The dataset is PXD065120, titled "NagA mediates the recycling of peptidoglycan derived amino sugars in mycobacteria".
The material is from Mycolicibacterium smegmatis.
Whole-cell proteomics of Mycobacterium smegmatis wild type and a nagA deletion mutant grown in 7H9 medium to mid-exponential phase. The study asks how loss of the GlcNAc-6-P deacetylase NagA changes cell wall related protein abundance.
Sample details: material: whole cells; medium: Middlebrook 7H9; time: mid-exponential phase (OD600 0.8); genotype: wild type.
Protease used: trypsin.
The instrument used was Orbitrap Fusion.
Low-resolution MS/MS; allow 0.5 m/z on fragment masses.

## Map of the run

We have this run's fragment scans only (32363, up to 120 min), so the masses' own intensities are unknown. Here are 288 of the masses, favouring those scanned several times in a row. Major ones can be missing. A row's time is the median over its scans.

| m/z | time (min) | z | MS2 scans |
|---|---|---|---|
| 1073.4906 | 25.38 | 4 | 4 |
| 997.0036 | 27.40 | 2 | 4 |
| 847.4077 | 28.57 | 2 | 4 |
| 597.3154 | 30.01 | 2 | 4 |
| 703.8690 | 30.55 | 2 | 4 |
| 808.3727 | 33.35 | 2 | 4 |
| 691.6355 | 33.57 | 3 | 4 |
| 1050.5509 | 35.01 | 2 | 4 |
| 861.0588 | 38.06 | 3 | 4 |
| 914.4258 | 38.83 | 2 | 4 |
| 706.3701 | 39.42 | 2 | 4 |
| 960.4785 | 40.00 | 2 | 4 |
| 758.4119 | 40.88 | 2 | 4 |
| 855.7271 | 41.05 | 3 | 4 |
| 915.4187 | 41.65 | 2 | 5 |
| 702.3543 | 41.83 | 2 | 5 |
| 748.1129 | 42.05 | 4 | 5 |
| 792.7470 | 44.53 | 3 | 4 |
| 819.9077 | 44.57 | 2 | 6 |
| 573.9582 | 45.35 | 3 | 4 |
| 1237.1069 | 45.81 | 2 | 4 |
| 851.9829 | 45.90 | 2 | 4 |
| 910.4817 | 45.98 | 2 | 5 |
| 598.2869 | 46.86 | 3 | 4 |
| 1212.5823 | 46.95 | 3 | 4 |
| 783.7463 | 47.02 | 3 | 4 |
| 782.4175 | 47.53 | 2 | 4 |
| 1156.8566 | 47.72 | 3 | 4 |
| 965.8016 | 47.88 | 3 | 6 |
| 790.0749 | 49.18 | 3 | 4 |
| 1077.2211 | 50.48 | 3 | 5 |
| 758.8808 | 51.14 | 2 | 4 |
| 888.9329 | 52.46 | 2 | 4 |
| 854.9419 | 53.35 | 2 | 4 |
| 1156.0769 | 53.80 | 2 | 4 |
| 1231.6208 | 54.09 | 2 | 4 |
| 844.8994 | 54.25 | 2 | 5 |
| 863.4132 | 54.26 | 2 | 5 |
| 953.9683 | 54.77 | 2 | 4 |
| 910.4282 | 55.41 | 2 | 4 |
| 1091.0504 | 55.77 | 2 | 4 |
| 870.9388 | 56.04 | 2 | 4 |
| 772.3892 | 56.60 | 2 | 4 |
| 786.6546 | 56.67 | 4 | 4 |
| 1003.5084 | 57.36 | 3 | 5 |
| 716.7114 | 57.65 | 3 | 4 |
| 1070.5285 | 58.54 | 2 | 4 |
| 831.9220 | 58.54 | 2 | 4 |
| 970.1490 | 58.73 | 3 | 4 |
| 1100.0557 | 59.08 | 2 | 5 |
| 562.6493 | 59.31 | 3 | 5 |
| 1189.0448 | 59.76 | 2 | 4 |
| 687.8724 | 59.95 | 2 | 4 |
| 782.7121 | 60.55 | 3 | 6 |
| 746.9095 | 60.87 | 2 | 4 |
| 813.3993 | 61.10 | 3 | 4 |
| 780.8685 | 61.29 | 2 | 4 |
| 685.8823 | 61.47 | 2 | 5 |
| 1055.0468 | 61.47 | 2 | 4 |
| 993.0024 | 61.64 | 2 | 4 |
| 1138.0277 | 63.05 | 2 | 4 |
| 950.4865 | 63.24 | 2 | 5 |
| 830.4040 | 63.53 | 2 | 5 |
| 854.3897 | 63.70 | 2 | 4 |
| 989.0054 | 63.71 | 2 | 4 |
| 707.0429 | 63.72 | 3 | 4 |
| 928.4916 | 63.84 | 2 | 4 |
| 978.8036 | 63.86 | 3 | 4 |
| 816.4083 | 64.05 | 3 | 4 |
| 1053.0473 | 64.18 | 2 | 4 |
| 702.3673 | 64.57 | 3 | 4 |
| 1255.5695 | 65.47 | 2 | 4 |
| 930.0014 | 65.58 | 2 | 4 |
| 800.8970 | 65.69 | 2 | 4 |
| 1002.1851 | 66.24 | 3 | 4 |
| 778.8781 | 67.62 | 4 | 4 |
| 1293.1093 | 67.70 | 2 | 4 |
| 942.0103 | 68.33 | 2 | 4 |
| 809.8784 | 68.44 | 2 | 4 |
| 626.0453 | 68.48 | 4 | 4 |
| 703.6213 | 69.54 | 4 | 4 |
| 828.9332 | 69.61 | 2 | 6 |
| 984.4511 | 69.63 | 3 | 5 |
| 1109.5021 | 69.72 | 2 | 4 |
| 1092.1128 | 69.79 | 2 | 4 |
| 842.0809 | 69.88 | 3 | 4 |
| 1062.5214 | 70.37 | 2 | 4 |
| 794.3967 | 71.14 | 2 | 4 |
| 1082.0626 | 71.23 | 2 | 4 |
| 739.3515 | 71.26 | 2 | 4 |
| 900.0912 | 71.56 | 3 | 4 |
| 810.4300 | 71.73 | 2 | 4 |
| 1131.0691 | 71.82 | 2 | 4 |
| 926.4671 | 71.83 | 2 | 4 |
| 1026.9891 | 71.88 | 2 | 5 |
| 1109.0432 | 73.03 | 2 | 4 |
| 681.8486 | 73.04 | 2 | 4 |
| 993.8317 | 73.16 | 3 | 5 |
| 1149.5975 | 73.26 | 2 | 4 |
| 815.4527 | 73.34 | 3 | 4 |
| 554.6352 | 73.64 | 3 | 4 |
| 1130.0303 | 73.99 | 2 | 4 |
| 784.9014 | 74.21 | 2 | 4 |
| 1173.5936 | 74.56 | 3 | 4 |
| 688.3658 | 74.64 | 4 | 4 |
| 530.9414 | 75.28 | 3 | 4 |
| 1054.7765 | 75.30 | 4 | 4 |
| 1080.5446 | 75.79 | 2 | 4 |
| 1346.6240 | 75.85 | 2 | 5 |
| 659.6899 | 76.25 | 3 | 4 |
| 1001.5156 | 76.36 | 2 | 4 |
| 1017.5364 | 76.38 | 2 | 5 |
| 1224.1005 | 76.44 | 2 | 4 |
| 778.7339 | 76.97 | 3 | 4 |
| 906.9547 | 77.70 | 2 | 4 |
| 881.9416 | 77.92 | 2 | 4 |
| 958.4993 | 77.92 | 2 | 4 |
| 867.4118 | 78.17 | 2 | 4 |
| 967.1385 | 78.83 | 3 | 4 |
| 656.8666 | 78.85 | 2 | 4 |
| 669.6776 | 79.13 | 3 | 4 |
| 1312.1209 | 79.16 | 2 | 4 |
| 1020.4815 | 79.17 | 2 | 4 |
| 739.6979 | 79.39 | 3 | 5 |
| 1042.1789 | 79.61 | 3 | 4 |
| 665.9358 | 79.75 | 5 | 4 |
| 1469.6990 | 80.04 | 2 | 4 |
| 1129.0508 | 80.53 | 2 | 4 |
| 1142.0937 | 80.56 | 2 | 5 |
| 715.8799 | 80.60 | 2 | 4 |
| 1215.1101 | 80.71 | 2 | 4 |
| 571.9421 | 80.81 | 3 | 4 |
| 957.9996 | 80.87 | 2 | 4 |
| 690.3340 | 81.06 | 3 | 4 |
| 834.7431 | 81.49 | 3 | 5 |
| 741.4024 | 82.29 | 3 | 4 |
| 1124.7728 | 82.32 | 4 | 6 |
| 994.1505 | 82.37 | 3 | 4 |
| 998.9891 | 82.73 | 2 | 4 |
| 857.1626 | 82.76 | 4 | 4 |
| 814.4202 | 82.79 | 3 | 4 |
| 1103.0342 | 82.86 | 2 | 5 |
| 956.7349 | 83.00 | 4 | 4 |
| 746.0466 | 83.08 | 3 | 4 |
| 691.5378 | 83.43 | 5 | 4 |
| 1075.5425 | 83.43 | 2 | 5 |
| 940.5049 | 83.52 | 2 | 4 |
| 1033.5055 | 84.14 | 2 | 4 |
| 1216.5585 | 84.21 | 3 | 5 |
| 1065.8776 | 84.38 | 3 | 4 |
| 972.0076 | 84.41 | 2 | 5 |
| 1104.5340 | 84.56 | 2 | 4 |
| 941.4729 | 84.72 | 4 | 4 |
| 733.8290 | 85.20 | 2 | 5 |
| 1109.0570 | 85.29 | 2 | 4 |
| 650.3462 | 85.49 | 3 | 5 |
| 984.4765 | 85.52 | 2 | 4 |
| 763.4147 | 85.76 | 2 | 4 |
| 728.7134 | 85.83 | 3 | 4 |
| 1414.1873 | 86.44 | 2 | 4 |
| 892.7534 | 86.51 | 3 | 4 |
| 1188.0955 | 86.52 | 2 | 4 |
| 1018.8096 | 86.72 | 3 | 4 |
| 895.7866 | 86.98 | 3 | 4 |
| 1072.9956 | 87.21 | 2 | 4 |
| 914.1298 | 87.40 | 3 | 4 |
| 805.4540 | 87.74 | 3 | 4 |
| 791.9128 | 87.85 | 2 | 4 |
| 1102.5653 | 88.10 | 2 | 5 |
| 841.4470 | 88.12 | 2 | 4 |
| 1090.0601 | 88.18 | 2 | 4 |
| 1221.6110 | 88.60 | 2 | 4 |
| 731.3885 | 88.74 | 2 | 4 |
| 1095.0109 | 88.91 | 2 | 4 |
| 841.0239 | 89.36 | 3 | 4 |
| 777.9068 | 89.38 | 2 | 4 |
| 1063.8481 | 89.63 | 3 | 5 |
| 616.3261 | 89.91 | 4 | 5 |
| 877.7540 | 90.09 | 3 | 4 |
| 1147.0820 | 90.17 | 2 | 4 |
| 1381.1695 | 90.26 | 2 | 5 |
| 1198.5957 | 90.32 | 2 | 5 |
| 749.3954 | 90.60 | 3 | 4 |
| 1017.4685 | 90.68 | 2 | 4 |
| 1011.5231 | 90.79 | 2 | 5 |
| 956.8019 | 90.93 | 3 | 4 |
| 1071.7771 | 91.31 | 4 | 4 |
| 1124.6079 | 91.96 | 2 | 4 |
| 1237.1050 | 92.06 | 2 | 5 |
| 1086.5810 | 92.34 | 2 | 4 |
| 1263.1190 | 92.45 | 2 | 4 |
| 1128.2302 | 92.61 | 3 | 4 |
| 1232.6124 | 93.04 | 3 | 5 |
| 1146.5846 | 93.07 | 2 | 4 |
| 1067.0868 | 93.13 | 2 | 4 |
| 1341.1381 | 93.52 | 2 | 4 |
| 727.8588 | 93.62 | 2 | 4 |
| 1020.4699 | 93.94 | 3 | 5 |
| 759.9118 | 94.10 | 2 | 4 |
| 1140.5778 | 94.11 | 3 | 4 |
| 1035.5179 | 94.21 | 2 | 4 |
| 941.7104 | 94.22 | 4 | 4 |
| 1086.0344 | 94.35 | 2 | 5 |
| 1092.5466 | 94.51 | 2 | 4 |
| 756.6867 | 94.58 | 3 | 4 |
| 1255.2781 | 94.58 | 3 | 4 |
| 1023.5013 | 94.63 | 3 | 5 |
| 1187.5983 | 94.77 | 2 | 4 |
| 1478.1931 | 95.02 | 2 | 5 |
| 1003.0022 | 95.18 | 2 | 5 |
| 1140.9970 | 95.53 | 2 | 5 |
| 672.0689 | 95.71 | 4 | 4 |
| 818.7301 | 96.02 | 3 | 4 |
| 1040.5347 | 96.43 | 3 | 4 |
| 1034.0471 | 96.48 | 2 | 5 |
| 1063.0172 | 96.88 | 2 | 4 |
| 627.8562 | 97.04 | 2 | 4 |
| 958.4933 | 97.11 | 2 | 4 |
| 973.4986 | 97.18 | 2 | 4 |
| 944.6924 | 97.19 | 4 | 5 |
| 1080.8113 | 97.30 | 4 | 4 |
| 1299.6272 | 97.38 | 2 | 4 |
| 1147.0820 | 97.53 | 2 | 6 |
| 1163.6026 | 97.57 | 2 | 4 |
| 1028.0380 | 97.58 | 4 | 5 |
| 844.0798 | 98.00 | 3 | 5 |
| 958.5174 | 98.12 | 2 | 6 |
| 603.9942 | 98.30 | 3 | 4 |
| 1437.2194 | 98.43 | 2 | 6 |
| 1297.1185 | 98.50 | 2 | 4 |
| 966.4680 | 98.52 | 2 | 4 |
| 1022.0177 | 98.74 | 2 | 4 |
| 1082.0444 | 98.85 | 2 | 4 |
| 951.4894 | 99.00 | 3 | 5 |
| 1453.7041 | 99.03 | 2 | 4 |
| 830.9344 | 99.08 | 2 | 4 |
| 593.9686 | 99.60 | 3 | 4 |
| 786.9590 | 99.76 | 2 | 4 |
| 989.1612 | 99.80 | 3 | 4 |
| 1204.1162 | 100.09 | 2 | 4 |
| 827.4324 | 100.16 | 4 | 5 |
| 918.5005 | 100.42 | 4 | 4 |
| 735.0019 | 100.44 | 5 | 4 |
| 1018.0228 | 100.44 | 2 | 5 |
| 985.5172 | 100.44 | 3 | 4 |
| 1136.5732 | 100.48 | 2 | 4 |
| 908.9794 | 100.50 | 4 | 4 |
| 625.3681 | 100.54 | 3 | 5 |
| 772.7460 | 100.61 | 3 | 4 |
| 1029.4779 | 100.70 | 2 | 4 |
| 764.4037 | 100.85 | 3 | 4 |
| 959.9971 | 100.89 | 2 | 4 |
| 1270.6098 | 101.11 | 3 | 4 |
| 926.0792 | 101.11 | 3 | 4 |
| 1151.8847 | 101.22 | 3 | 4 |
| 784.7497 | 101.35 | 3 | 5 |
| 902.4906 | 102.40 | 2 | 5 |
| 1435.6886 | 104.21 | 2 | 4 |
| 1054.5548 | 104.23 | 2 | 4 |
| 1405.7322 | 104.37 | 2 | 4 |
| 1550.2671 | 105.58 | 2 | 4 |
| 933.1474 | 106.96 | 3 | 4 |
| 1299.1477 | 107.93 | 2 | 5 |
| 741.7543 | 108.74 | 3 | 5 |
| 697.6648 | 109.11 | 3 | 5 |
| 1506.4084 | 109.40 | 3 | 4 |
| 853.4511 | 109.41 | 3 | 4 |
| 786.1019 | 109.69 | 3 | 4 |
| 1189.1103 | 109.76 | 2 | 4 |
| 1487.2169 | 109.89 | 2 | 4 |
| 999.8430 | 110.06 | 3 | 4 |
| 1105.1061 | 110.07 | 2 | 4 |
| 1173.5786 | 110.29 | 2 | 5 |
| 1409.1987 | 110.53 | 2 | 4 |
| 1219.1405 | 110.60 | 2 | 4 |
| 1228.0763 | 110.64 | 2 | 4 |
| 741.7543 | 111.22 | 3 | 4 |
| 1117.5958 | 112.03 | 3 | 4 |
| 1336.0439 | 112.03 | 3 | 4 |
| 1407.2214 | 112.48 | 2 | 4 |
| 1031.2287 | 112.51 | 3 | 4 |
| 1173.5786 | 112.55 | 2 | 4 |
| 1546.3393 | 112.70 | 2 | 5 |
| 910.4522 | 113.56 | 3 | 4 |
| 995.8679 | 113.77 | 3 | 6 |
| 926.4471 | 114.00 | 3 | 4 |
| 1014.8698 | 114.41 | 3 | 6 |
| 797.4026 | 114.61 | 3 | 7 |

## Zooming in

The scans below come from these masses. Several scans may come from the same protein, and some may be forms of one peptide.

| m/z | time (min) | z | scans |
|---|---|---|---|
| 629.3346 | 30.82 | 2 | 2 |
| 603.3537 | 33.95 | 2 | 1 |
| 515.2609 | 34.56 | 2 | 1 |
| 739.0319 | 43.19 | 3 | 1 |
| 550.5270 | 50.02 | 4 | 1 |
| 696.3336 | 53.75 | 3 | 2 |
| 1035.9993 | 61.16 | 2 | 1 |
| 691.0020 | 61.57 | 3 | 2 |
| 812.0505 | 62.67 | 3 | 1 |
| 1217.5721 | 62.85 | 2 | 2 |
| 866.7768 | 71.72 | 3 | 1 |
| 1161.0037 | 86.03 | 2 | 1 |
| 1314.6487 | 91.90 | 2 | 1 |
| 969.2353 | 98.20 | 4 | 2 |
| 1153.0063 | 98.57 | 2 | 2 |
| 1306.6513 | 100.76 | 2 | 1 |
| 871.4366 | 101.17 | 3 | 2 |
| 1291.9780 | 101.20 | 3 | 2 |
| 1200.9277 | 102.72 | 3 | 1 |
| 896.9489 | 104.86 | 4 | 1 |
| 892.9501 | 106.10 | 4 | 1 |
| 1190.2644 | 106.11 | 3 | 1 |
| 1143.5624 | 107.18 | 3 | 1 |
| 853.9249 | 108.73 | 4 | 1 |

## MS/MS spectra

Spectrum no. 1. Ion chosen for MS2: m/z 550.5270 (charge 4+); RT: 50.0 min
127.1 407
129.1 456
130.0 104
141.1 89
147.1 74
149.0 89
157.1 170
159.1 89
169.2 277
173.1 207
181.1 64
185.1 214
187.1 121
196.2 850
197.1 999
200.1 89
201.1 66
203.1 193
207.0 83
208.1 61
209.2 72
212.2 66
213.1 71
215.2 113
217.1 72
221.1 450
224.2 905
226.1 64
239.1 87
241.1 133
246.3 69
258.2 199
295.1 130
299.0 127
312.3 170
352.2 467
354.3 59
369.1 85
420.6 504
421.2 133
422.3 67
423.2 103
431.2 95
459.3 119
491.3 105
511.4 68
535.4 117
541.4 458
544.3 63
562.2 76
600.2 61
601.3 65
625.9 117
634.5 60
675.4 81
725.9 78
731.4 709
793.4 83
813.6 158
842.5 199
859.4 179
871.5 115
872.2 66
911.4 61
Candidate: AMIAAGVAGSHWEDQLASEKK (0.90)
From: Isocitrate lyase (icl, I7G4E1)
Peak labels: y1-H2O (129.1); y1 (147.1); imm W (159.1); b2-H2O (185.1); b2 (203.1); y4^2 (246.3); y2-NH3 or b6^2 (258.2); b4-H2O (369.1); y4 (491.3); y5-H2O (544.3); y5 (562.2); y6 (675.4); y14^2 (793.4); y16^2 (871.5)

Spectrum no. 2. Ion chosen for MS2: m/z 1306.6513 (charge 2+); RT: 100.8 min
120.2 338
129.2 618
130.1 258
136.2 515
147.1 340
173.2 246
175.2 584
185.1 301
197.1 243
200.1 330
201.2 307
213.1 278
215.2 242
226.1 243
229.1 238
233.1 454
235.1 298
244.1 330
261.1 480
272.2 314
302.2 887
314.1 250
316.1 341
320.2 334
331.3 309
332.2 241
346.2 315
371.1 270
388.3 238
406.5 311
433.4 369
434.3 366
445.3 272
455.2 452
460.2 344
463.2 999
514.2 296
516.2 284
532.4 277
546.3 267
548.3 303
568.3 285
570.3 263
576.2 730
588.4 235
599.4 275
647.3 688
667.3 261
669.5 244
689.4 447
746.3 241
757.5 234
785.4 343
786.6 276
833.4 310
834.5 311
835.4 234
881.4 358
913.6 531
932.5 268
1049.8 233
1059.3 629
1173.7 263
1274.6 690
Candidate: AYAPYSDLIWMETGTPDLELAKK (0.90)
From: Isocitrate lyase (icl, I7G4E1)
Peak labels: y1-H2O (129.2); imm Y (136.2); y1 (147.1); b2 (235.1); y3 (346.2); b5-H2O (548.3); y5-H2O (570.3); y5 (588.4); b8 (881.4); y8 (913.6)

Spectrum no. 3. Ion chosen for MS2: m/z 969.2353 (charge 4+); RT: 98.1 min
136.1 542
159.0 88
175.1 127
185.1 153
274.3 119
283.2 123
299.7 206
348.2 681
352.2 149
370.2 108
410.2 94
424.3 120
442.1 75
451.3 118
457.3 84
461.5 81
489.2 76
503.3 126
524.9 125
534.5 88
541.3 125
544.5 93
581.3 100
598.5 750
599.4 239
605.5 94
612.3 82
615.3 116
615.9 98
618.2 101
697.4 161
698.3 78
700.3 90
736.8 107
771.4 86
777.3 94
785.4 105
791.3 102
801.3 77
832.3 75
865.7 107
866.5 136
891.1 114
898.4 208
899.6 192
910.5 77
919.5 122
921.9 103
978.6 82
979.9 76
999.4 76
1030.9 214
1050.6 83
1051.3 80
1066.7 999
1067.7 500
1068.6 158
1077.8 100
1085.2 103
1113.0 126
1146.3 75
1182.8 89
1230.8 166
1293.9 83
Candidate: AIYLSGWQVAGDANLSGHTYPDQSLYPANSVPQVVR (0.90)
From: Isocitrate lyase (icl, I7G4E1)
Peak labels: imm Y (136.1); imm W (159.0); y1 (175.1); b2 (185.1); y2 (274.3); y5^2 (299.7); b3 (348.2); b4 (461.5); y5-NH3 (581.3); y5 (598.5); y5 iso1 (599.4); b6 (605.5); y6 (697.4); y6 iso1 (698.3); b7 (791.3); y8 (898.4); y25^3 (910.5); b8 (919.5); y28-H2O^3 (979.9); y10 (1066.7); y10 iso1 (1067.7); y34^3 (1230.8)

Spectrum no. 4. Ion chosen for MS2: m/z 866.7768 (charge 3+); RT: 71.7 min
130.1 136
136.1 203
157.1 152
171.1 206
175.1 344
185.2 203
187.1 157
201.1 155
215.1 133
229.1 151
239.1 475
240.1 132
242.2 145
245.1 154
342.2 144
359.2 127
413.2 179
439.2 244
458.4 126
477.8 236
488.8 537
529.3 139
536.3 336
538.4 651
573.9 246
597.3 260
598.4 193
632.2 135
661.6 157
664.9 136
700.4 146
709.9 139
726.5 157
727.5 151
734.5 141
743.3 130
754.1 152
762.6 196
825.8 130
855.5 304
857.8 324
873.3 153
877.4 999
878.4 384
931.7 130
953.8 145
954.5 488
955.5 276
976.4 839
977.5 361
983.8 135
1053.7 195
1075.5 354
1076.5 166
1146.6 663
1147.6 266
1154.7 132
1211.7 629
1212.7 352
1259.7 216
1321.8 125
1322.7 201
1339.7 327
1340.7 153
Candidate: RDYTPEDVVALQGTVVEEHTLAR (0.99)
From: Isocitrate lyase (icl, I7G4E1)
Peak labels: imm Y (136.1); y1-H2O (157.1); y1 (175.1); y2-NH3 (229.1); y3 (359.2); b7^2 (439.2); y8^2 (477.8); b8^2 (488.8); b4 (536.3); b9^2 (538.4); b10^2 (573.9); y5 (597.3); y6 (726.5); y14^2 (762.6); y7 (855.5); b7 (877.4); b7 iso1 (878.4); y8 (954.5); y8 iso1 (955.5); b8 (976.4); b8 iso1 (977.5); y18^2 (983.8); y9 (1053.7); b9 (1075.5); b9 iso1 (1076.5); b10 (1146.6); b10 iso1 (1147.6); y10 (1154.7); y11 (1211.7); b11 (1259.7); y12-H2O (1321.8); y12-NH3 (1322.7); y12 (1339.7); y12 iso1 (1340.7)

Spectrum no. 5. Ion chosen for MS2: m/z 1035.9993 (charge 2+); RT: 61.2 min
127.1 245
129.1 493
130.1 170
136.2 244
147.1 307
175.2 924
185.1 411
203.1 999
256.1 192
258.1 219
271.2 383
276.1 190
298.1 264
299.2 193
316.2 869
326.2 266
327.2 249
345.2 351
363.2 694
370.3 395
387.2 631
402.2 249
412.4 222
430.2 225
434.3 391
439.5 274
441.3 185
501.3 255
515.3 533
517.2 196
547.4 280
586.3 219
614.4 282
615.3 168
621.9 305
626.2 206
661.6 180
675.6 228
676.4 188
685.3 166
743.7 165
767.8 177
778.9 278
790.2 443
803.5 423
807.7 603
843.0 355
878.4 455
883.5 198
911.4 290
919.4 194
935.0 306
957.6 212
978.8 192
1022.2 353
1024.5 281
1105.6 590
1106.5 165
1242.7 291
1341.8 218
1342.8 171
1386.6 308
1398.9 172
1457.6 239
Compared with scan 1, the neutral mass is about 128.09 Da lighter. Recurring here: scan 1's b2 and y1. Moved by the same mass, divided by the ion's charge: scan 1's y4 to 363.2 (y3 here), y5 to 434.3 (y4 here), y6 to 547.4 (y5 here), y16^2 to 807.7 (y15^2 here).
Candidate: AMIAAGVAGSHWEDQLASEK (0.99)
From: Isocitrate lyase (icl, I7G4E1)
Peak labels: y1-H2O (129.1); y1 (147.1); a2 (175.2); b2-H2O (185.1); b2 (203.1); y2-H2O (258.1); y2 (276.1); b3-H2O (298.1); b3 (316.2); y3-H2O (345.2); y3 (363.2); b4 (387.2); a5 (430.2); y4 (434.3); b5-NH3 (441.3); b6 (515.3); y5 (547.4); a7 (586.3); b7 (614.4); y10^2 (621.9); b8 (685.3); y14^2 (778.9); y15^2 (807.7); y16^2 (843.0); y17^2 (878.4); y8 (919.4); y18^2 (935.0); y9 (1105.6); y9 iso1 (1106.5); y10 (1242.7); y12 (1386.6); y13 (1457.6)

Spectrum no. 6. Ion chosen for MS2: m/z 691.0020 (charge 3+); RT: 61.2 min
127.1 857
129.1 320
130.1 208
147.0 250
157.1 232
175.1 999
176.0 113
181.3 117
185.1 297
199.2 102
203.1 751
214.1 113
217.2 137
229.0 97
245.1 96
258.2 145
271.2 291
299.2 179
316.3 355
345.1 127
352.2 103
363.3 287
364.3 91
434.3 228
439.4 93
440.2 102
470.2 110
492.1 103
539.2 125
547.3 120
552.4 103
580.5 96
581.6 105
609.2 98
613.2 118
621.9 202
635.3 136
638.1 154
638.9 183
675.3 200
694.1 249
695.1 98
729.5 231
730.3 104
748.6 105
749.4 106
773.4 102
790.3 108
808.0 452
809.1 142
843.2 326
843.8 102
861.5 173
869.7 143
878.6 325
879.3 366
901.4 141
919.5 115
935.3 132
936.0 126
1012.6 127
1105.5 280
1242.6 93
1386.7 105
Same neutral mass as scan 5, in a different charge state and at about the same time. Shared peaks include that scan's y8, y9, y10, y10^2, y12, y16^2, y17^2 and y18^2.
Candidate: AMIAAGVAGSHWEDQLASEK (0.99)
From: Isocitrate lyase (icl, I7G4E1)
Peak labels: y1-H2O (129.1); y1 (147.0); a2 (175.1); b2-H2O (185.1); b2 (203.1); y2-H2O or b6^2 (258.2); b3 (316.3); y3-H2O (345.1); y3 (363.3); y3 iso1 (364.3); y4 (434.3); b5-H2O (440.2); y5 (547.3); y10^2 (621.9); y6 (675.3); y12^2 (694.1); y13^2 (729.5); y7-NH3 (773.4); y7 (790.3); y16^2 (843.2); y17^2 (878.6); y8-H2O (901.4); y8 (919.5); y18^2 (935.3); y9 (1105.5); y10 (1242.6); y12 (1386.7)

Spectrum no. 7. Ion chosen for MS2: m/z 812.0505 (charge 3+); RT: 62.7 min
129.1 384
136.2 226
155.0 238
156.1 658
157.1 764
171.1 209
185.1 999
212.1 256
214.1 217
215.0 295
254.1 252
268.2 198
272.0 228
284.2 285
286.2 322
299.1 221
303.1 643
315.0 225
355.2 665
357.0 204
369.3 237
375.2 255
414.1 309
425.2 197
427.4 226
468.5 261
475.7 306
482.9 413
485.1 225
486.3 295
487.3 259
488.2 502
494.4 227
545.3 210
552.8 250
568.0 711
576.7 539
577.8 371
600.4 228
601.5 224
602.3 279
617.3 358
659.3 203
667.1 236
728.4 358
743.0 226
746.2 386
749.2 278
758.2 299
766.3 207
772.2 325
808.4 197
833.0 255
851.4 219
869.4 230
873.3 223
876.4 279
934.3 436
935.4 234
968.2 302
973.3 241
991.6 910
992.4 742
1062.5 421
Candidate: IATTVDPNSSTTALAGSTEEGQFH (0.99)
From: Isocitrate lyase (icl, I7G4E1)
Peak labels: y1 (156.1); a2 (157.1); b2 (185.1); b3-H2O (268.2); b3 (286.2); y2 (303.1); b5 (486.3); y4 (488.2); y5 (617.3); y6 (746.2); y17^2 (869.4); y8 (934.3); y8 iso1 (935.4); y9 (991.6); y10 (1062.5)

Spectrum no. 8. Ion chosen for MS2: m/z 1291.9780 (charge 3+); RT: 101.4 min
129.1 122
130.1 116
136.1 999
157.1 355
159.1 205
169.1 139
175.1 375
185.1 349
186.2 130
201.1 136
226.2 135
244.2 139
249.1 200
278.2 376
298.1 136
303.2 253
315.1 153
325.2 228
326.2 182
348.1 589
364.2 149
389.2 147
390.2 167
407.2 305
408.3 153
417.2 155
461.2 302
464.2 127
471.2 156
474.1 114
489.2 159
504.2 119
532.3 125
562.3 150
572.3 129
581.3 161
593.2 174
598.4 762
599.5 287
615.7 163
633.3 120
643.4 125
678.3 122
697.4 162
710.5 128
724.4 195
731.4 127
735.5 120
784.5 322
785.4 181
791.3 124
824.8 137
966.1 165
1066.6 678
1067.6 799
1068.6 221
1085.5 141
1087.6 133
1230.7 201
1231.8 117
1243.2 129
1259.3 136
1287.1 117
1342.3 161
Same neutral mass as scan 3, at another charge, but 3 min later. The peaks in common include scan 3's b3, b4, b7, y1, y5, y6, y10 and y34^3.
Candidate: AIYLSGWQVAGDANLSGHTYPDQSLYPANSVPQVVR (0.90)
From: Isocitrate lyase (icl, I7G4E1)
Peak labels: imm Y (136.1); a2 or y1-H2O (157.1); imm W (159.1); y1 (175.1); b2 (185.1); b3 (348.1); b4 (461.2); y5-NH3 (581.3); y5 (598.4); y5 iso1 (599.5); y6 (697.4); y7 (784.5); y7 iso1 (785.4); b7 (791.3); y10 (1066.6); y34^3 (1230.7)

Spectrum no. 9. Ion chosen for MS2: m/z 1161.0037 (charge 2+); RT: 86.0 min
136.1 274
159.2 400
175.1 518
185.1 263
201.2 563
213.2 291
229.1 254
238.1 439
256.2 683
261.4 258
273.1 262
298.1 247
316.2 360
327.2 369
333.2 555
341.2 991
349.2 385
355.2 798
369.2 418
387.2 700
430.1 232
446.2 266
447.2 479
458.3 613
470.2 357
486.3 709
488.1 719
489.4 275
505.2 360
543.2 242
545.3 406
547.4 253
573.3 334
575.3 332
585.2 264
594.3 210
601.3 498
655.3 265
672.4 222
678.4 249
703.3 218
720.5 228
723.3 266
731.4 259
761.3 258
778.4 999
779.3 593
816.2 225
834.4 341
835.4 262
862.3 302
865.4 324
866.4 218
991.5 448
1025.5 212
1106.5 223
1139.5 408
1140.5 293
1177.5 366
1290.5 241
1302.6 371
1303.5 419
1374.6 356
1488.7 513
Candidate: AEFPDQM[Oxidation]LAYNC[Carbamidomethyl]SPSFNWK (0.99)
From: Isocitrate lyase (icl, I7G4E1)
Peak labels: imm Y (136.1); imm W (159.2); b2 (201.2); y2 (333.2); y3 (447.2); b5-NH3 (543.2); y4 (594.3); y11-H2O^2 (678.4); y6-NH3 (761.3); y6 (778.4); y6 iso1 (779.3); y7 (865.4); y7 iso1 (866.4); y8 (1025.5); y9 (1139.5); y9 iso1 (1140.5); y10 (1302.6)

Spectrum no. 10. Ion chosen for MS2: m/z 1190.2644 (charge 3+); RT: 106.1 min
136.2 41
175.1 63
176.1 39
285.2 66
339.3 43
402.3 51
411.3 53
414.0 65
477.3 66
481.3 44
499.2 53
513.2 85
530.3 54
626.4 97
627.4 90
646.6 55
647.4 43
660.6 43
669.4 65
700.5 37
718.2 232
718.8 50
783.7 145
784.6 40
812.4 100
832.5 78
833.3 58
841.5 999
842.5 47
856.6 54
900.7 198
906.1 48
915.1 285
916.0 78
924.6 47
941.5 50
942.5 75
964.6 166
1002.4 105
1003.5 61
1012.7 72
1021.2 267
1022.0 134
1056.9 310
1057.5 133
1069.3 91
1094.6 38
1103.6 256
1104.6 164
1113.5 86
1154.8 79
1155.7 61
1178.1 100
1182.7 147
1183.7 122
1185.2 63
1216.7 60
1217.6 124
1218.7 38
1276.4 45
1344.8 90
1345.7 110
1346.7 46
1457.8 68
Candidate: RGAEVLWEQLHDMDFVNALGALTGNMAVQQVR (0.99)
From: Isocitrate lyase (icl, I7G4E1)
Peak labels: y1 (175.1); b3 (285.2); y3 (402.3); b4 (414.0); b5 (513.2); y4 (530.3); b6 (626.4); b11^2 (660.6); y6 (700.5); b12^2 (718.2); b13^2 (783.7); b7 (812.4); b8-NH3 (924.6); b8 (941.5); y9 (1002.4); y9 iso1 (1003.5); b17^2 (1021.2); b18^2 or b29^3 (1056.9); b9 (1069.3); y10 (1103.6); y10 iso1 (1104.6); b19^2 or y30-H2O^3 (1113.5); b10 (1182.7); b10 iso1 (1183.7); y22-H2O^2 (1185.2); y11 (1216.7); y13 (1344.8); y14 (1457.8)

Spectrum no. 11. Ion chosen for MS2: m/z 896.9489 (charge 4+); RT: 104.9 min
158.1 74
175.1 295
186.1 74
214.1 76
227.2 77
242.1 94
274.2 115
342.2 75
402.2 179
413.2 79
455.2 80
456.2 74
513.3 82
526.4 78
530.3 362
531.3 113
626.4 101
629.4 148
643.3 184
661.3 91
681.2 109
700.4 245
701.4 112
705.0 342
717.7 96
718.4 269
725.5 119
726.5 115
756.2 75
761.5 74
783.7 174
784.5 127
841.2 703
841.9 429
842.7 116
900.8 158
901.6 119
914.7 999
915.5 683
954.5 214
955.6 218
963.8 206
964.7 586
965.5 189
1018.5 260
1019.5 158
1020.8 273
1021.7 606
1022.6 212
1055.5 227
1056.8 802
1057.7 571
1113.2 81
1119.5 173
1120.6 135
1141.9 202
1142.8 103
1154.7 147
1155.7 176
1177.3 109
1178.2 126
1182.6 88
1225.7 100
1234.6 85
Compared with scan 10, this peptide measures about 16.00 Da heavier. Recurring here: scan 10's b5, b6, b10, b12^2, y1, y3, y4 and y6. Shifted by that mass: scan 10's y9 to 1018.5, y10 to 1119.5.
Candidate: RGAEVLWEQLHDMDFVNALGALTGNM[Oxidation]AVQQVR (0.99)
From: Isocitrate lyase (icl, I7G4E1)
Peak labels: y1-NH3 (158.1); y1 (175.1); a2 (186.1); b2 (214.1); y2 (274.2); y3 (402.2); b5 (513.3); y4 (530.3); y4 iso1 (531.3); b6 (626.4); y5 (629.4); b17^3 or y13^2 (681.2); y6 (700.4); y6 iso1 (701.4); b18^3 (705.0); b12^2 (718.4); b20^3 (761.5); b14^2 (841.2); b15^2 (914.7); y9 (1018.5); y9 iso1 (1019.5); b18^2 (1056.8); b19^2 (1113.2); y10 (1119.5); y10 iso1 (1120.6); b20^2 (1141.9); a10 (1154.7); b21^2 (1177.3); b10 (1182.6)

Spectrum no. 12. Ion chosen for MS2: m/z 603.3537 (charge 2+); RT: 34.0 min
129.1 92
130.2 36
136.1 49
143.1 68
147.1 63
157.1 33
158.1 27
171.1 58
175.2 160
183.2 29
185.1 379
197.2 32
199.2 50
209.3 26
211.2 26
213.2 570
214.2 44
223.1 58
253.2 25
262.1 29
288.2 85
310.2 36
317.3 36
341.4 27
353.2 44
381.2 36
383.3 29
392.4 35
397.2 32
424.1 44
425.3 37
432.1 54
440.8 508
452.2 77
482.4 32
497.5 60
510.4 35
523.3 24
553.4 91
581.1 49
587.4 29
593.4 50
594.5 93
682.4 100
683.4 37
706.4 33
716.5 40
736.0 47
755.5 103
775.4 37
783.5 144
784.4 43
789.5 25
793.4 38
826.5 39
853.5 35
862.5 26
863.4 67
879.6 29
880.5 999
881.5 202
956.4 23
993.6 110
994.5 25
Candidate: VLIPTQ[Deamidated]QHIR (0.85) / VLIPTQQ[Deamidated]HIR (0.15)
Same sequence; the site is what is uncertain.
From: Isocitrate lyase (icl, I7G4E1)
Peak labels for the first candidate: y1 (175.2); a2 (185.1); b2 (213.2); y2 (288.2); y3 (425.3); y7^2 (440.8); y4 (553.4); p-H2O^2 (594.5); y5 (682.4); y5 iso1 (683.4); y6 (783.5); y6 iso1 (784.4); y7-H2O (862.5); y7 (880.5); y7 iso1 (881.5); y8 (993.6); y8 iso1 (994.5)

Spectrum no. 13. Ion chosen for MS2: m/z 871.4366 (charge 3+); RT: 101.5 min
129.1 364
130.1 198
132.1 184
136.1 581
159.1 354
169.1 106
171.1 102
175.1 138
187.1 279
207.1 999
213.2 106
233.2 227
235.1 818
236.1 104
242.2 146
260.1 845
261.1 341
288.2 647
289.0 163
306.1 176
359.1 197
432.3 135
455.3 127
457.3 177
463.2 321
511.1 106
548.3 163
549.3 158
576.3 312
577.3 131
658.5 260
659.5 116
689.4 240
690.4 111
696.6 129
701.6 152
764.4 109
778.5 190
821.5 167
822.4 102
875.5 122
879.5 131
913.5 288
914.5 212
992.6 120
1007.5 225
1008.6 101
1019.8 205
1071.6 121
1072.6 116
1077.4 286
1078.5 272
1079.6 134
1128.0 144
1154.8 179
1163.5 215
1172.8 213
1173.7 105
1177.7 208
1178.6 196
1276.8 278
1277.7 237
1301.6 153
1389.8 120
Candidate: AYAPYSDLIWMETGTPDLELAKK (0.90)
From: Isocitrate lyase (icl, I7G4E1)
Peak labels: y1-H2O (129.1); imm Y (136.1); imm W (159.1); a2 (207.1); b2 (235.1); b3-H2O (288.2); b3 (306.1); y8^2 (457.3); b5-H2O (548.3); y6 (701.6); y8 (913.5); y8 iso1 (914.5); y10 (1071.6); b19^2 (1077.4); y11 (1172.8); y11 iso1 (1173.7); y12 (1301.6)

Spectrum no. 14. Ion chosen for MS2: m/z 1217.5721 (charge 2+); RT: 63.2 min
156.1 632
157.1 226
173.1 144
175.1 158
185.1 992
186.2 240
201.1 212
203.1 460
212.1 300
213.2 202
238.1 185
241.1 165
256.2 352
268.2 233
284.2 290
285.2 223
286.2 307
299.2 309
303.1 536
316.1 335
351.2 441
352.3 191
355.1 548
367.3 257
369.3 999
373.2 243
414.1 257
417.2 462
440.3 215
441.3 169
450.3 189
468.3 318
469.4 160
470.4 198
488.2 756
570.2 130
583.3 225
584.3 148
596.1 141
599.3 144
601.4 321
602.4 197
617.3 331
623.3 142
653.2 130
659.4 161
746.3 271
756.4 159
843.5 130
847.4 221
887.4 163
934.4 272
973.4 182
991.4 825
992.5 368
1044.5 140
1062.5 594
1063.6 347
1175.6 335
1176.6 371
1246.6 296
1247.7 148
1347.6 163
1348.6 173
The same neutral mass as scan 7, in a different charge state. Recurring here: scan 7's y1, y2, y4, y5, y6, y8, y9 and y10.
Candidate: IATTVDPNSSTTALAGSTEEGQFH (0.99)
From: Isocitrate lyase (icl, I7G4E1)
Peak labels: y1 (156.1); b2 (185.1); b3-H2O (268.2); b3 (286.2); y2 (303.1); b4-H2O (369.3); y3-NH3 (414.1); b5-H2O (468.3); y4 (488.2); b6-H2O (583.3); y5-H2O (599.3); b6 (601.4); y5 (617.3); y6 (746.3); y7 (847.4); y8 (934.4); y9-H2O (973.4); y9 (991.4); y9 iso1 (992.5); y10-H2O (1044.5); y10 (1062.5); y10 iso1 (1063.6); y11 (1175.6); y12 (1246.6); y12 iso1 (1247.7); y13 (1347.6); y13 iso1 (1348.6)

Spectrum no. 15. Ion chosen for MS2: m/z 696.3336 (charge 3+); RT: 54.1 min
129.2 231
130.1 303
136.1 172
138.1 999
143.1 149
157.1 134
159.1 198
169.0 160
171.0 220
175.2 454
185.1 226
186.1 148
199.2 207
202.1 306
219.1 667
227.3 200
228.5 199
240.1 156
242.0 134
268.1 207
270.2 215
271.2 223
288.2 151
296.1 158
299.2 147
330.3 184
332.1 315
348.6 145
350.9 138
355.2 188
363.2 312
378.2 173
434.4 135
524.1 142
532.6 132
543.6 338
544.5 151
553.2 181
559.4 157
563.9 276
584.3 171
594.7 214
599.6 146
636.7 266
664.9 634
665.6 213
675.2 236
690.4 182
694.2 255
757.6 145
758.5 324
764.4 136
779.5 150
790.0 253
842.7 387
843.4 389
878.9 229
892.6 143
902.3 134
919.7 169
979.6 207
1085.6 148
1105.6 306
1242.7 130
Against scan 6, the neutral mass is about 15.99 Da heavier. Shared peaks include that scan's y3, y4, y6, y8, y9, y10, y12^2 and y16^2. Moved by the same mass: that scan's b2 to 219.1, b3 to 332.1.
Candidate: AM[Oxidation]IAAGVAGSHWEDQLASEK (0.99)
From: Isocitrate lyase (icl, I7G4E1)
Peak labels: y1-NH3 (130.1); imm W (159.1); b2 (219.1); b3 (332.1); y3 (363.2); y4 (434.4); y9^2 (553.2); y11^2 (665.6); y6 (675.2); p-H2O^3 (690.4); y12^2 (694.2); b9 (758.5); y16^2 (843.4); y8-NH3 (902.3); y8 (919.7); y9 (1105.6); y10 (1242.7)

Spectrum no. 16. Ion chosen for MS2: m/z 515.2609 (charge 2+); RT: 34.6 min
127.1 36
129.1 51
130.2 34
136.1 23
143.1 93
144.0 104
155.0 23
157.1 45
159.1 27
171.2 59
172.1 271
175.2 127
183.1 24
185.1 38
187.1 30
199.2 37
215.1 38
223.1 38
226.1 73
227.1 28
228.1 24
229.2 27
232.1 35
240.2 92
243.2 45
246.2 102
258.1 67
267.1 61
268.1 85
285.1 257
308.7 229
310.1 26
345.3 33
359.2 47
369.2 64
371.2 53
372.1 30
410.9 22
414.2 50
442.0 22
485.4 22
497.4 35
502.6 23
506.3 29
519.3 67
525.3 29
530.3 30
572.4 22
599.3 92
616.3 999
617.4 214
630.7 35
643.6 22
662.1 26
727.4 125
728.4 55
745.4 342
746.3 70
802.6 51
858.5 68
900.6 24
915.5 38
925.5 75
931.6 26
Candidate: NGLEPC[Carbamidomethyl]IAR (0.99)
From: Isocitrate lyase (icl, I7G4E1)
Peak labels: a2 (144.0); y1-H2O (157.1); b2 (172.1); y1 (175.2); y2-NH3 (229.2); y2 (246.2); b3-NH3 (268.1); b3 (285.1); y5^2 (308.7); y3 (359.2); b4 (414.2); y4 (519.3); y5-NH3 (599.3); y5 (616.3); y5 iso1 (617.4); y6-H2O (727.4); y6 (745.4); y6 iso1 (746.3); y7 (858.5); y8 (915.5)

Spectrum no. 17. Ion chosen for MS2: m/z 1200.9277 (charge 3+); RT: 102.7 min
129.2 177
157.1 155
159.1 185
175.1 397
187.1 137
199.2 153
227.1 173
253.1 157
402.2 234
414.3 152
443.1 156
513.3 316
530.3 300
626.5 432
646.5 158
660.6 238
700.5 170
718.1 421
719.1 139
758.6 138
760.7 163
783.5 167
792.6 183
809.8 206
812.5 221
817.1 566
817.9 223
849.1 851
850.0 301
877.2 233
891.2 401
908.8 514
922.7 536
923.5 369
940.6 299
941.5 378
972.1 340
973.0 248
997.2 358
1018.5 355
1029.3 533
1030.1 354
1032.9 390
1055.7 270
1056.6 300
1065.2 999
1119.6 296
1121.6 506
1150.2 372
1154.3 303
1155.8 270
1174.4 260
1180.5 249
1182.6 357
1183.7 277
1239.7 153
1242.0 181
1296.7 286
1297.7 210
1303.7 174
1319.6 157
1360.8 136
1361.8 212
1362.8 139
Against scan 11, the neutral mass is about 15.99 Da heavier. Recurring here: scan 11's b10, b12^2, y1, y3, y4, y6, y9 and y10. Moved by the same mass, divided by the ion's charge: that scan's b14^2 to 849.1, b15^2 to 922.7.
Candidate: RGAEVLWEQLHDM[Oxidation]DFVNALGALTGNM[Oxidation]AVQQVR (0.99)
From: Isocitrate lyase (icl, I7G4E1)
Peak labels: a1 (129.2); y1-H2O (157.1); imm W (159.1); y1 (175.1); y3 (402.2); b4 (414.3); b5 (513.3); y4 (530.3); b6 (626.5); b11^2 (660.6); y6 (700.5); b12^2 (718.1); b7 (812.5); b14^2 (849.1); b15^2 (922.7); b8 (941.5); b16^2 (972.1); y9 (1018.5); b17^2 (1029.3); b18-H2O^2 (1055.7); y10 (1119.6); b10 (1182.6); b10 iso1 (1183.7); b22^2 (1242.0); y12 (1303.7); b11 (1319.6); y13 (1360.8)

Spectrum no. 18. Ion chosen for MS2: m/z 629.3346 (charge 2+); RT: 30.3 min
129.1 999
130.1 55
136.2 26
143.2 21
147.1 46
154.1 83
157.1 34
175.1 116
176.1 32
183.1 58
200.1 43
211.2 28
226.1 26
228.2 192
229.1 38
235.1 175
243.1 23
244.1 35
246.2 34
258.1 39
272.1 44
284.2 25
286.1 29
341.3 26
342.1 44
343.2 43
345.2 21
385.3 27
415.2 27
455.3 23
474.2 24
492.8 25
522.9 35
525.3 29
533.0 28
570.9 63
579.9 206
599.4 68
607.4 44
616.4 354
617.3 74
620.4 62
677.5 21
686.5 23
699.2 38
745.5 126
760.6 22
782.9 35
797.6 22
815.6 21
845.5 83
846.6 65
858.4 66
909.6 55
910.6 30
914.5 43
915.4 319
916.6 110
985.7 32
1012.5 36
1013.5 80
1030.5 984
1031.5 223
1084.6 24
Compared with scan 16, this peptide measures about 228.15 Da heavier. The peaks in common include that scan's y1, y2, y5, y6, y7 and y8.
Candidate: VKN[Deamidated]GLEPC[Carbamidomethyl]IAR (0.99)
From: Isocitrate lyase (icl, I7G4E1)
Peak labels: y1-H2O (157.1); y1 (175.1); a2 (200.1); b2-NH3 (211.2); b2 (228.2); y2 (246.2); y3-H2O (341.3); b3 (343.2); y10^2 (579.9); y5 (616.4); y5 iso1 (617.3); y6 (745.5); y7 (858.4); y8 (915.4); y8 iso1 (916.6); y9-NH3 (1013.5); y9 (1030.5); y9 iso1 (1031.5)

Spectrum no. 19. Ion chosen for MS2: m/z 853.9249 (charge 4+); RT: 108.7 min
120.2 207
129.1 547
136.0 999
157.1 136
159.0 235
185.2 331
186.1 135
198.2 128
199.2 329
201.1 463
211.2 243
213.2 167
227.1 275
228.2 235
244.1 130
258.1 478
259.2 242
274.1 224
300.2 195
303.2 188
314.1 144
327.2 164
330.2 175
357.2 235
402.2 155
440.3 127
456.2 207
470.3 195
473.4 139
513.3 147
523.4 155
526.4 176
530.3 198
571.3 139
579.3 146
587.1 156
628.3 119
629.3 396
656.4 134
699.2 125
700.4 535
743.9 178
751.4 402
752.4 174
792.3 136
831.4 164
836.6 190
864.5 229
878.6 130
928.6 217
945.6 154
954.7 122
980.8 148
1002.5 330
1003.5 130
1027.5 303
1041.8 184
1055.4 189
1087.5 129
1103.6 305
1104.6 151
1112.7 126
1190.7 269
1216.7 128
Relative to scan 10, this peptide measures about 156.10 Da lighter. Shared peaks include that scan's y3, y4, y6, y9, y10 and y11. Shifted by that mass: that scan's b3 to 129.1 (b2 here), b4 to 258.1 (b3 here), b5 to 357.2 (b4 here), b6 to 470.3 (b5 here), b7 to 656.4 (b6 here).
Candidate: GAEVLWEQLHDMDFVNALGALTGNMAVQQVR (0.99)
From: Isocitrate lyase (icl, I7G4E1)
Peak labels: imm F (120.2); b2 (129.1); y1-H2O (157.1); imm W (159.0); b3 (258.1); y2 (274.1); b4 (357.2); y3 (402.2); b5 (470.3); y8^2 (473.4); y4-NH3 (513.3); y4 (530.3); a6 (628.3); y5 (629.3); b6 (656.4); y6 (700.4); y7 (831.4); b14^2 (836.6); y9 (1002.5); y9 iso1 (1003.5); y10 (1103.6); y10 iso1 (1104.6); y11 (1216.7)

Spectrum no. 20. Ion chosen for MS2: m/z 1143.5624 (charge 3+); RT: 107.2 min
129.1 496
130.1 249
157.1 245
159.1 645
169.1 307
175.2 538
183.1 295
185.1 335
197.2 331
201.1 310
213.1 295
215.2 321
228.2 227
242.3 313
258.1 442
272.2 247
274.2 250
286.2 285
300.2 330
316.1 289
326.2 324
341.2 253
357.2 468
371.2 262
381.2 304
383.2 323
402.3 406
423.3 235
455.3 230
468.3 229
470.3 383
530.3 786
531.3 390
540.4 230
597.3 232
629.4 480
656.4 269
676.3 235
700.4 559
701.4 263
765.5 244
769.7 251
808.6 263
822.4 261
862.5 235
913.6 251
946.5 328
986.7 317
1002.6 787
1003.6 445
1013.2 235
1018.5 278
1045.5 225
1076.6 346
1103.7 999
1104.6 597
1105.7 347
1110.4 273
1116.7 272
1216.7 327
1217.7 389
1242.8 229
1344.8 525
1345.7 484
Against scan 19, this peptide measures about 15.99 Da heavier. The peaks in common include scan 19's y2, y3, y4, y5, y6, y9, y10 and y11.
Candidate: GAEVLWEQLHDM[Oxidation]DFVNALGALTGNMAVQQVR (0.99)
From: Isocitrate lyase (icl, I7G4E1)
Peak labels: b2 (129.1); y1-H2O (157.1); imm W (159.1); y1 (175.2); b3 (258.1); y2 (274.2); b4 (357.2); y3 (402.3); b5 (470.3); y4 (530.3); y5 (629.4); b6 (656.4); y6 (700.4); y6 iso1 (701.4); y16^2 (822.4); y17-H2O^2 (862.5); b17^2 (986.7); y9 (1002.6); y9 iso1 (1003.6); y10 (1103.7); y10 iso1 (1104.6); y11 (1216.7); b23^2 (1242.8); y13 (1344.8); y13 iso1 (1345.7)

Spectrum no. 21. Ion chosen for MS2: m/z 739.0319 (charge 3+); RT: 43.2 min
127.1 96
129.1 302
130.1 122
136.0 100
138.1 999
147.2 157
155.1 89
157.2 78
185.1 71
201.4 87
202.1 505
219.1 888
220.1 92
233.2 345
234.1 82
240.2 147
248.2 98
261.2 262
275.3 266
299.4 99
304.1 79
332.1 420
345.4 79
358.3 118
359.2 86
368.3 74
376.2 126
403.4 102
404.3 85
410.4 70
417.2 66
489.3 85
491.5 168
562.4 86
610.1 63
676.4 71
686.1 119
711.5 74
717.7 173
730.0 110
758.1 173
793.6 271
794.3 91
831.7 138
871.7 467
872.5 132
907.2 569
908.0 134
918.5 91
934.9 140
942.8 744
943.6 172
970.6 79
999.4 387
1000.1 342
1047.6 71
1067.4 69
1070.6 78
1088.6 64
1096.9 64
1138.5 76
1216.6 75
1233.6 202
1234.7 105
Against scan 1, this peptide measures about 15.99 Da heavier. Shared peaks include scan 1's y1, y5, y14^2 and y16^2. Shifted by that mass: that scan's b2 to 219.1.
Candidate: AM[Oxidation]IAAGVAGSHWEDQLASEKK (0.99)
From: Isocitrate lyase (icl, I7G4E1)
Peak labels: y1-H2O (129.1); y2^2 (138.1); y1 (147.2); b2 (219.1); y2 (275.3); a3 (304.1); b3 (332.1); b4 (403.4); y4 or b11^2 (491.5); y5 (562.4); y11^2 (686.1); y13^2 (758.1); y14^2 (793.6); y16^2 (871.7); y17^2 (907.2); y8 (918.5); y18^2 (942.8); y19^2 (999.4); y9 (1047.6); y10-NH3 (1216.6); y10 (1233.6); y10 iso1 (1234.7)

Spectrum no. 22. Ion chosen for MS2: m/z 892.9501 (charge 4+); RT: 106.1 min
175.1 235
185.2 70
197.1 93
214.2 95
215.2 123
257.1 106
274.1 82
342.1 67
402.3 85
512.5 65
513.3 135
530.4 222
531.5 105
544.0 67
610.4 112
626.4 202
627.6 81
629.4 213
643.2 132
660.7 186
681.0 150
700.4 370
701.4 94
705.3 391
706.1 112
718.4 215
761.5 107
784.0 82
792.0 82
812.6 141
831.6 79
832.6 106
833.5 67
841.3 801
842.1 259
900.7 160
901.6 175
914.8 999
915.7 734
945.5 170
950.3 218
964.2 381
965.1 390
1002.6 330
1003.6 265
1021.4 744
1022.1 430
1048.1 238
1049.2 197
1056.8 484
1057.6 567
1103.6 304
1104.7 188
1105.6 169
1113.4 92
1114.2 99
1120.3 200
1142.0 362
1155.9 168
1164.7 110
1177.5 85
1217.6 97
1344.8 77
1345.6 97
Same neutral mass as scan 10, in a different charge state and at about the same time. The peaks in common include that scan's b17^2, y1, y3, y4, y6, y9, y10 and y13.
Candidate: RGAEVLWEQLHDMDFVNALGALTGNMAVQQVR (0.99)
From: Isocitrate lyase (icl, I7G4E1)
Peak labels: y1 (175.1); b2-NH3 (197.1); b2 (214.2); y2 (274.1); y3 (402.3); b5 (513.3); y4 (530.4); y4 iso1 (531.5); b6 (626.4); b6 iso1 (627.6); y5 (629.4); b16^3 (643.2); b11^2 (660.7); y6 (700.4); y6 iso1 (701.4); b12^2 (718.4); b20^3 (761.5); y7 (831.6); b14^2 (841.3); b15^2 (914.8); y8 (945.5); b16^2 (964.2); y9 (1002.6); y9 iso1 (1003.6); b17^2 (1021.4); b18^2 (1056.8); y10 (1103.6); y10 iso1 (1104.7); b20^2 (1142.0); b10-H2O (1164.7); b21^2 (1177.5); y13 (1344.8)

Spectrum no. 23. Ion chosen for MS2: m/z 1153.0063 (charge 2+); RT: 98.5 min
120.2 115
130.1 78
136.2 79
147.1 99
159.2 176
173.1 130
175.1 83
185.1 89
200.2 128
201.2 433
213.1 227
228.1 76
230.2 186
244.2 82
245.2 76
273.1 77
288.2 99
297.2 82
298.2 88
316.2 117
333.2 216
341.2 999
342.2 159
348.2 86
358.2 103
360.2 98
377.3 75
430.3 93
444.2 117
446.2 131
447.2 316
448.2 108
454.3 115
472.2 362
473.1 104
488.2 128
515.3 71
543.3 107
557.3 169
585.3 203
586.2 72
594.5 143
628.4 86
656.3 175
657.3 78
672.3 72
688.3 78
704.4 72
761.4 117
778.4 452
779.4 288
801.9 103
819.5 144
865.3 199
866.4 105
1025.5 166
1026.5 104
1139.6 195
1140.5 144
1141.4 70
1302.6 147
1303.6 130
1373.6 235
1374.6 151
Compared with scan 9, the neutral mass is about 15.99 Da lighter. Recurring here: scan 9's b2, y2, y3, y4, y6, y8, y9 and y10.
Candidate: AEFPDQMLAYNC[Carbamidomethyl]SPSFNWK (0.99)
From: Isocitrate lyase (icl, I7G4E1)
Peak labels: imm F (120.2); y1-NH3 (130.1); imm Y (136.2); y1 (147.1); imm W (159.2); a2 (173.1); b2 (201.2); y2-NH3 (316.2); y2 (333.2); b3 (348.2); y3-NH3 (430.3); y3 (447.2); y3 iso1 (448.2); y4 (594.5); b6 (688.3); y6-NH3 (761.4); y6 (778.4); y6 iso1 (779.4); b7 (819.5); y8 (1025.5); y8 iso1 (1026.5); y9 (1139.6); y9 iso1 (1140.5); y10 (1302.6); y10 iso1 (1303.6); y11 (1373.6); y11 iso1 (1374.6)

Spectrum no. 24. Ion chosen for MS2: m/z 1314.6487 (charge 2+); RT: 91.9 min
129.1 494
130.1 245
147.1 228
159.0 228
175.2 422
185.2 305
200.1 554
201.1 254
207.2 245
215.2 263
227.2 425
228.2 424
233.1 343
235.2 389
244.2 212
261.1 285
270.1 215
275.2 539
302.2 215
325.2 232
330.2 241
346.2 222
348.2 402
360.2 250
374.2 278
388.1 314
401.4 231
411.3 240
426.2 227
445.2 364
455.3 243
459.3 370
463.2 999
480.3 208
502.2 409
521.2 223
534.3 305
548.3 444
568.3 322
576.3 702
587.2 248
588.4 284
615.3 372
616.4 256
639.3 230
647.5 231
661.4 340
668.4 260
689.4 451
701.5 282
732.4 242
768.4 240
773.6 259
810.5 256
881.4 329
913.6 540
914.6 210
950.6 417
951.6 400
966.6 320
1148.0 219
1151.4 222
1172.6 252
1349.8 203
Relative to scan 2, the neutral mass is about 15.99 Da heavier. Shared peaks include that scan's b2, b8, y1, y3, y5 and y8.
Candidate: AYAPYSDLIWM[Oxidation]ETGTPDLELAKK (0.99)
From: Isocitrate lyase (icl, I7G4E1)
Peak labels: y1-H2O (129.1); y1 (147.1); imm W (159.0); a2 (207.2); b2 (235.2); y2 (275.2); y3 (346.2); y4 (459.3); b5-H2O (548.3); y5 (588.4); y6 (701.5); b7 (768.4); b8 (881.4); y8 (913.6); y8 iso1 (914.6); y11 (1172.6)

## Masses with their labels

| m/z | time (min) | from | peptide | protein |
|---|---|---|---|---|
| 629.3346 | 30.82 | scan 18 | VKN[Deamidated]GLEPC[Carbamidomethyl]IAR | icl |
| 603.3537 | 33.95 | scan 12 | VLIPTQ[Deamidated]QHIR (site uncertain) | icl |
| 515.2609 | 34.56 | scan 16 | NGLEPC[Carbamidomethyl]IAR | icl |
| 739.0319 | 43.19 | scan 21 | AM[Oxidation]IAAGVAGSHWEDQLASEKK | icl |
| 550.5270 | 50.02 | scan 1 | AMIAAGVAGSHWEDQLASEKK | icl |
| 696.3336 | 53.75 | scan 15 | AM[Oxidation]IAAGVAGSHWEDQLASEK | icl |
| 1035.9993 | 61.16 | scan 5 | AMIAAGVAGSHWEDQLASEK | icl |
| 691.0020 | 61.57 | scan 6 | AMIAAGVAGSHWEDQLASEK | icl |
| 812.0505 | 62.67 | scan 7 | IATTVDPNSSTTALAGSTEEGQFH | icl |
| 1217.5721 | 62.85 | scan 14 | IATTVDPNSSTTALAGSTEEGQFH | icl |
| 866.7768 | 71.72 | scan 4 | RDYTPEDVVALQGTVVEEHTLAR | icl |
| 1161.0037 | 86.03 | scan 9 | AEFPDQM[Oxidation]LAYNC[Carbamidomethyl]SPSFNWK | icl |
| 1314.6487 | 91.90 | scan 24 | AYAPYSDLIWM[Oxidation]ETGTPDLELAKK | icl |
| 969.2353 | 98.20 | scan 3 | AIYLSGWQVAGDANLSGHTYPDQSLYPANSVPQVVR | icl |
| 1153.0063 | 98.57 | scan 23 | AEFPDQMLAYNC[Carbamidomethyl]SPSFNWK | icl |
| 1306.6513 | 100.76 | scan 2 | AYAPYSDLIWMETGTPDLELAKK | icl |
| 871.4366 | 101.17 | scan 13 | AYAPYSDLIWMETGTPDLELAKK | icl |
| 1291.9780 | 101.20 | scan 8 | AIYLSGWQVAGDANLSGHTYPDQSLYPANSVPQVVR | icl |
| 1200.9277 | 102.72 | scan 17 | RGAEVLWEQLHDM[Oxidation]DFVNALGALTGNM[Oxidation]AVQQVR | icl |
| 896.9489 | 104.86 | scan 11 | RGAEVLWEQLHDMDFVNALGALTGNM[Oxidation]AVQQVR | icl |
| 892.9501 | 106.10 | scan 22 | RGAEVLWEQLHDMDFVNALGALTGNMAVQQVR | icl |
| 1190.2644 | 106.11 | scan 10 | RGAEVLWEQLHDMDFVNALGALTGNMAVQQVR | icl |
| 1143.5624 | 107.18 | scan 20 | GAEVLWEQLHDM[Oxidation]DFVNALGALTGNMAVQQVR | icl |
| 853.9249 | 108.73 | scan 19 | GAEVLWEQLHDMDFVNALGALTGNMAVQQVR | icl |

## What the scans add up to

- Scans 1, 2, 3, 4, 5, 6, 7, 8, 9, 10, 11, 12, 13, 14, 15, 16, 17, 18, 19, 20, 21, 22, 23 and 24: 12 peptides of Isocitrate lyase (icl, I7G4E1). These scans cover residues 28-82, 87-122, 170-190, 198-207, 261-271, 274-296, 303-321 and 405-428 of its 428 residues.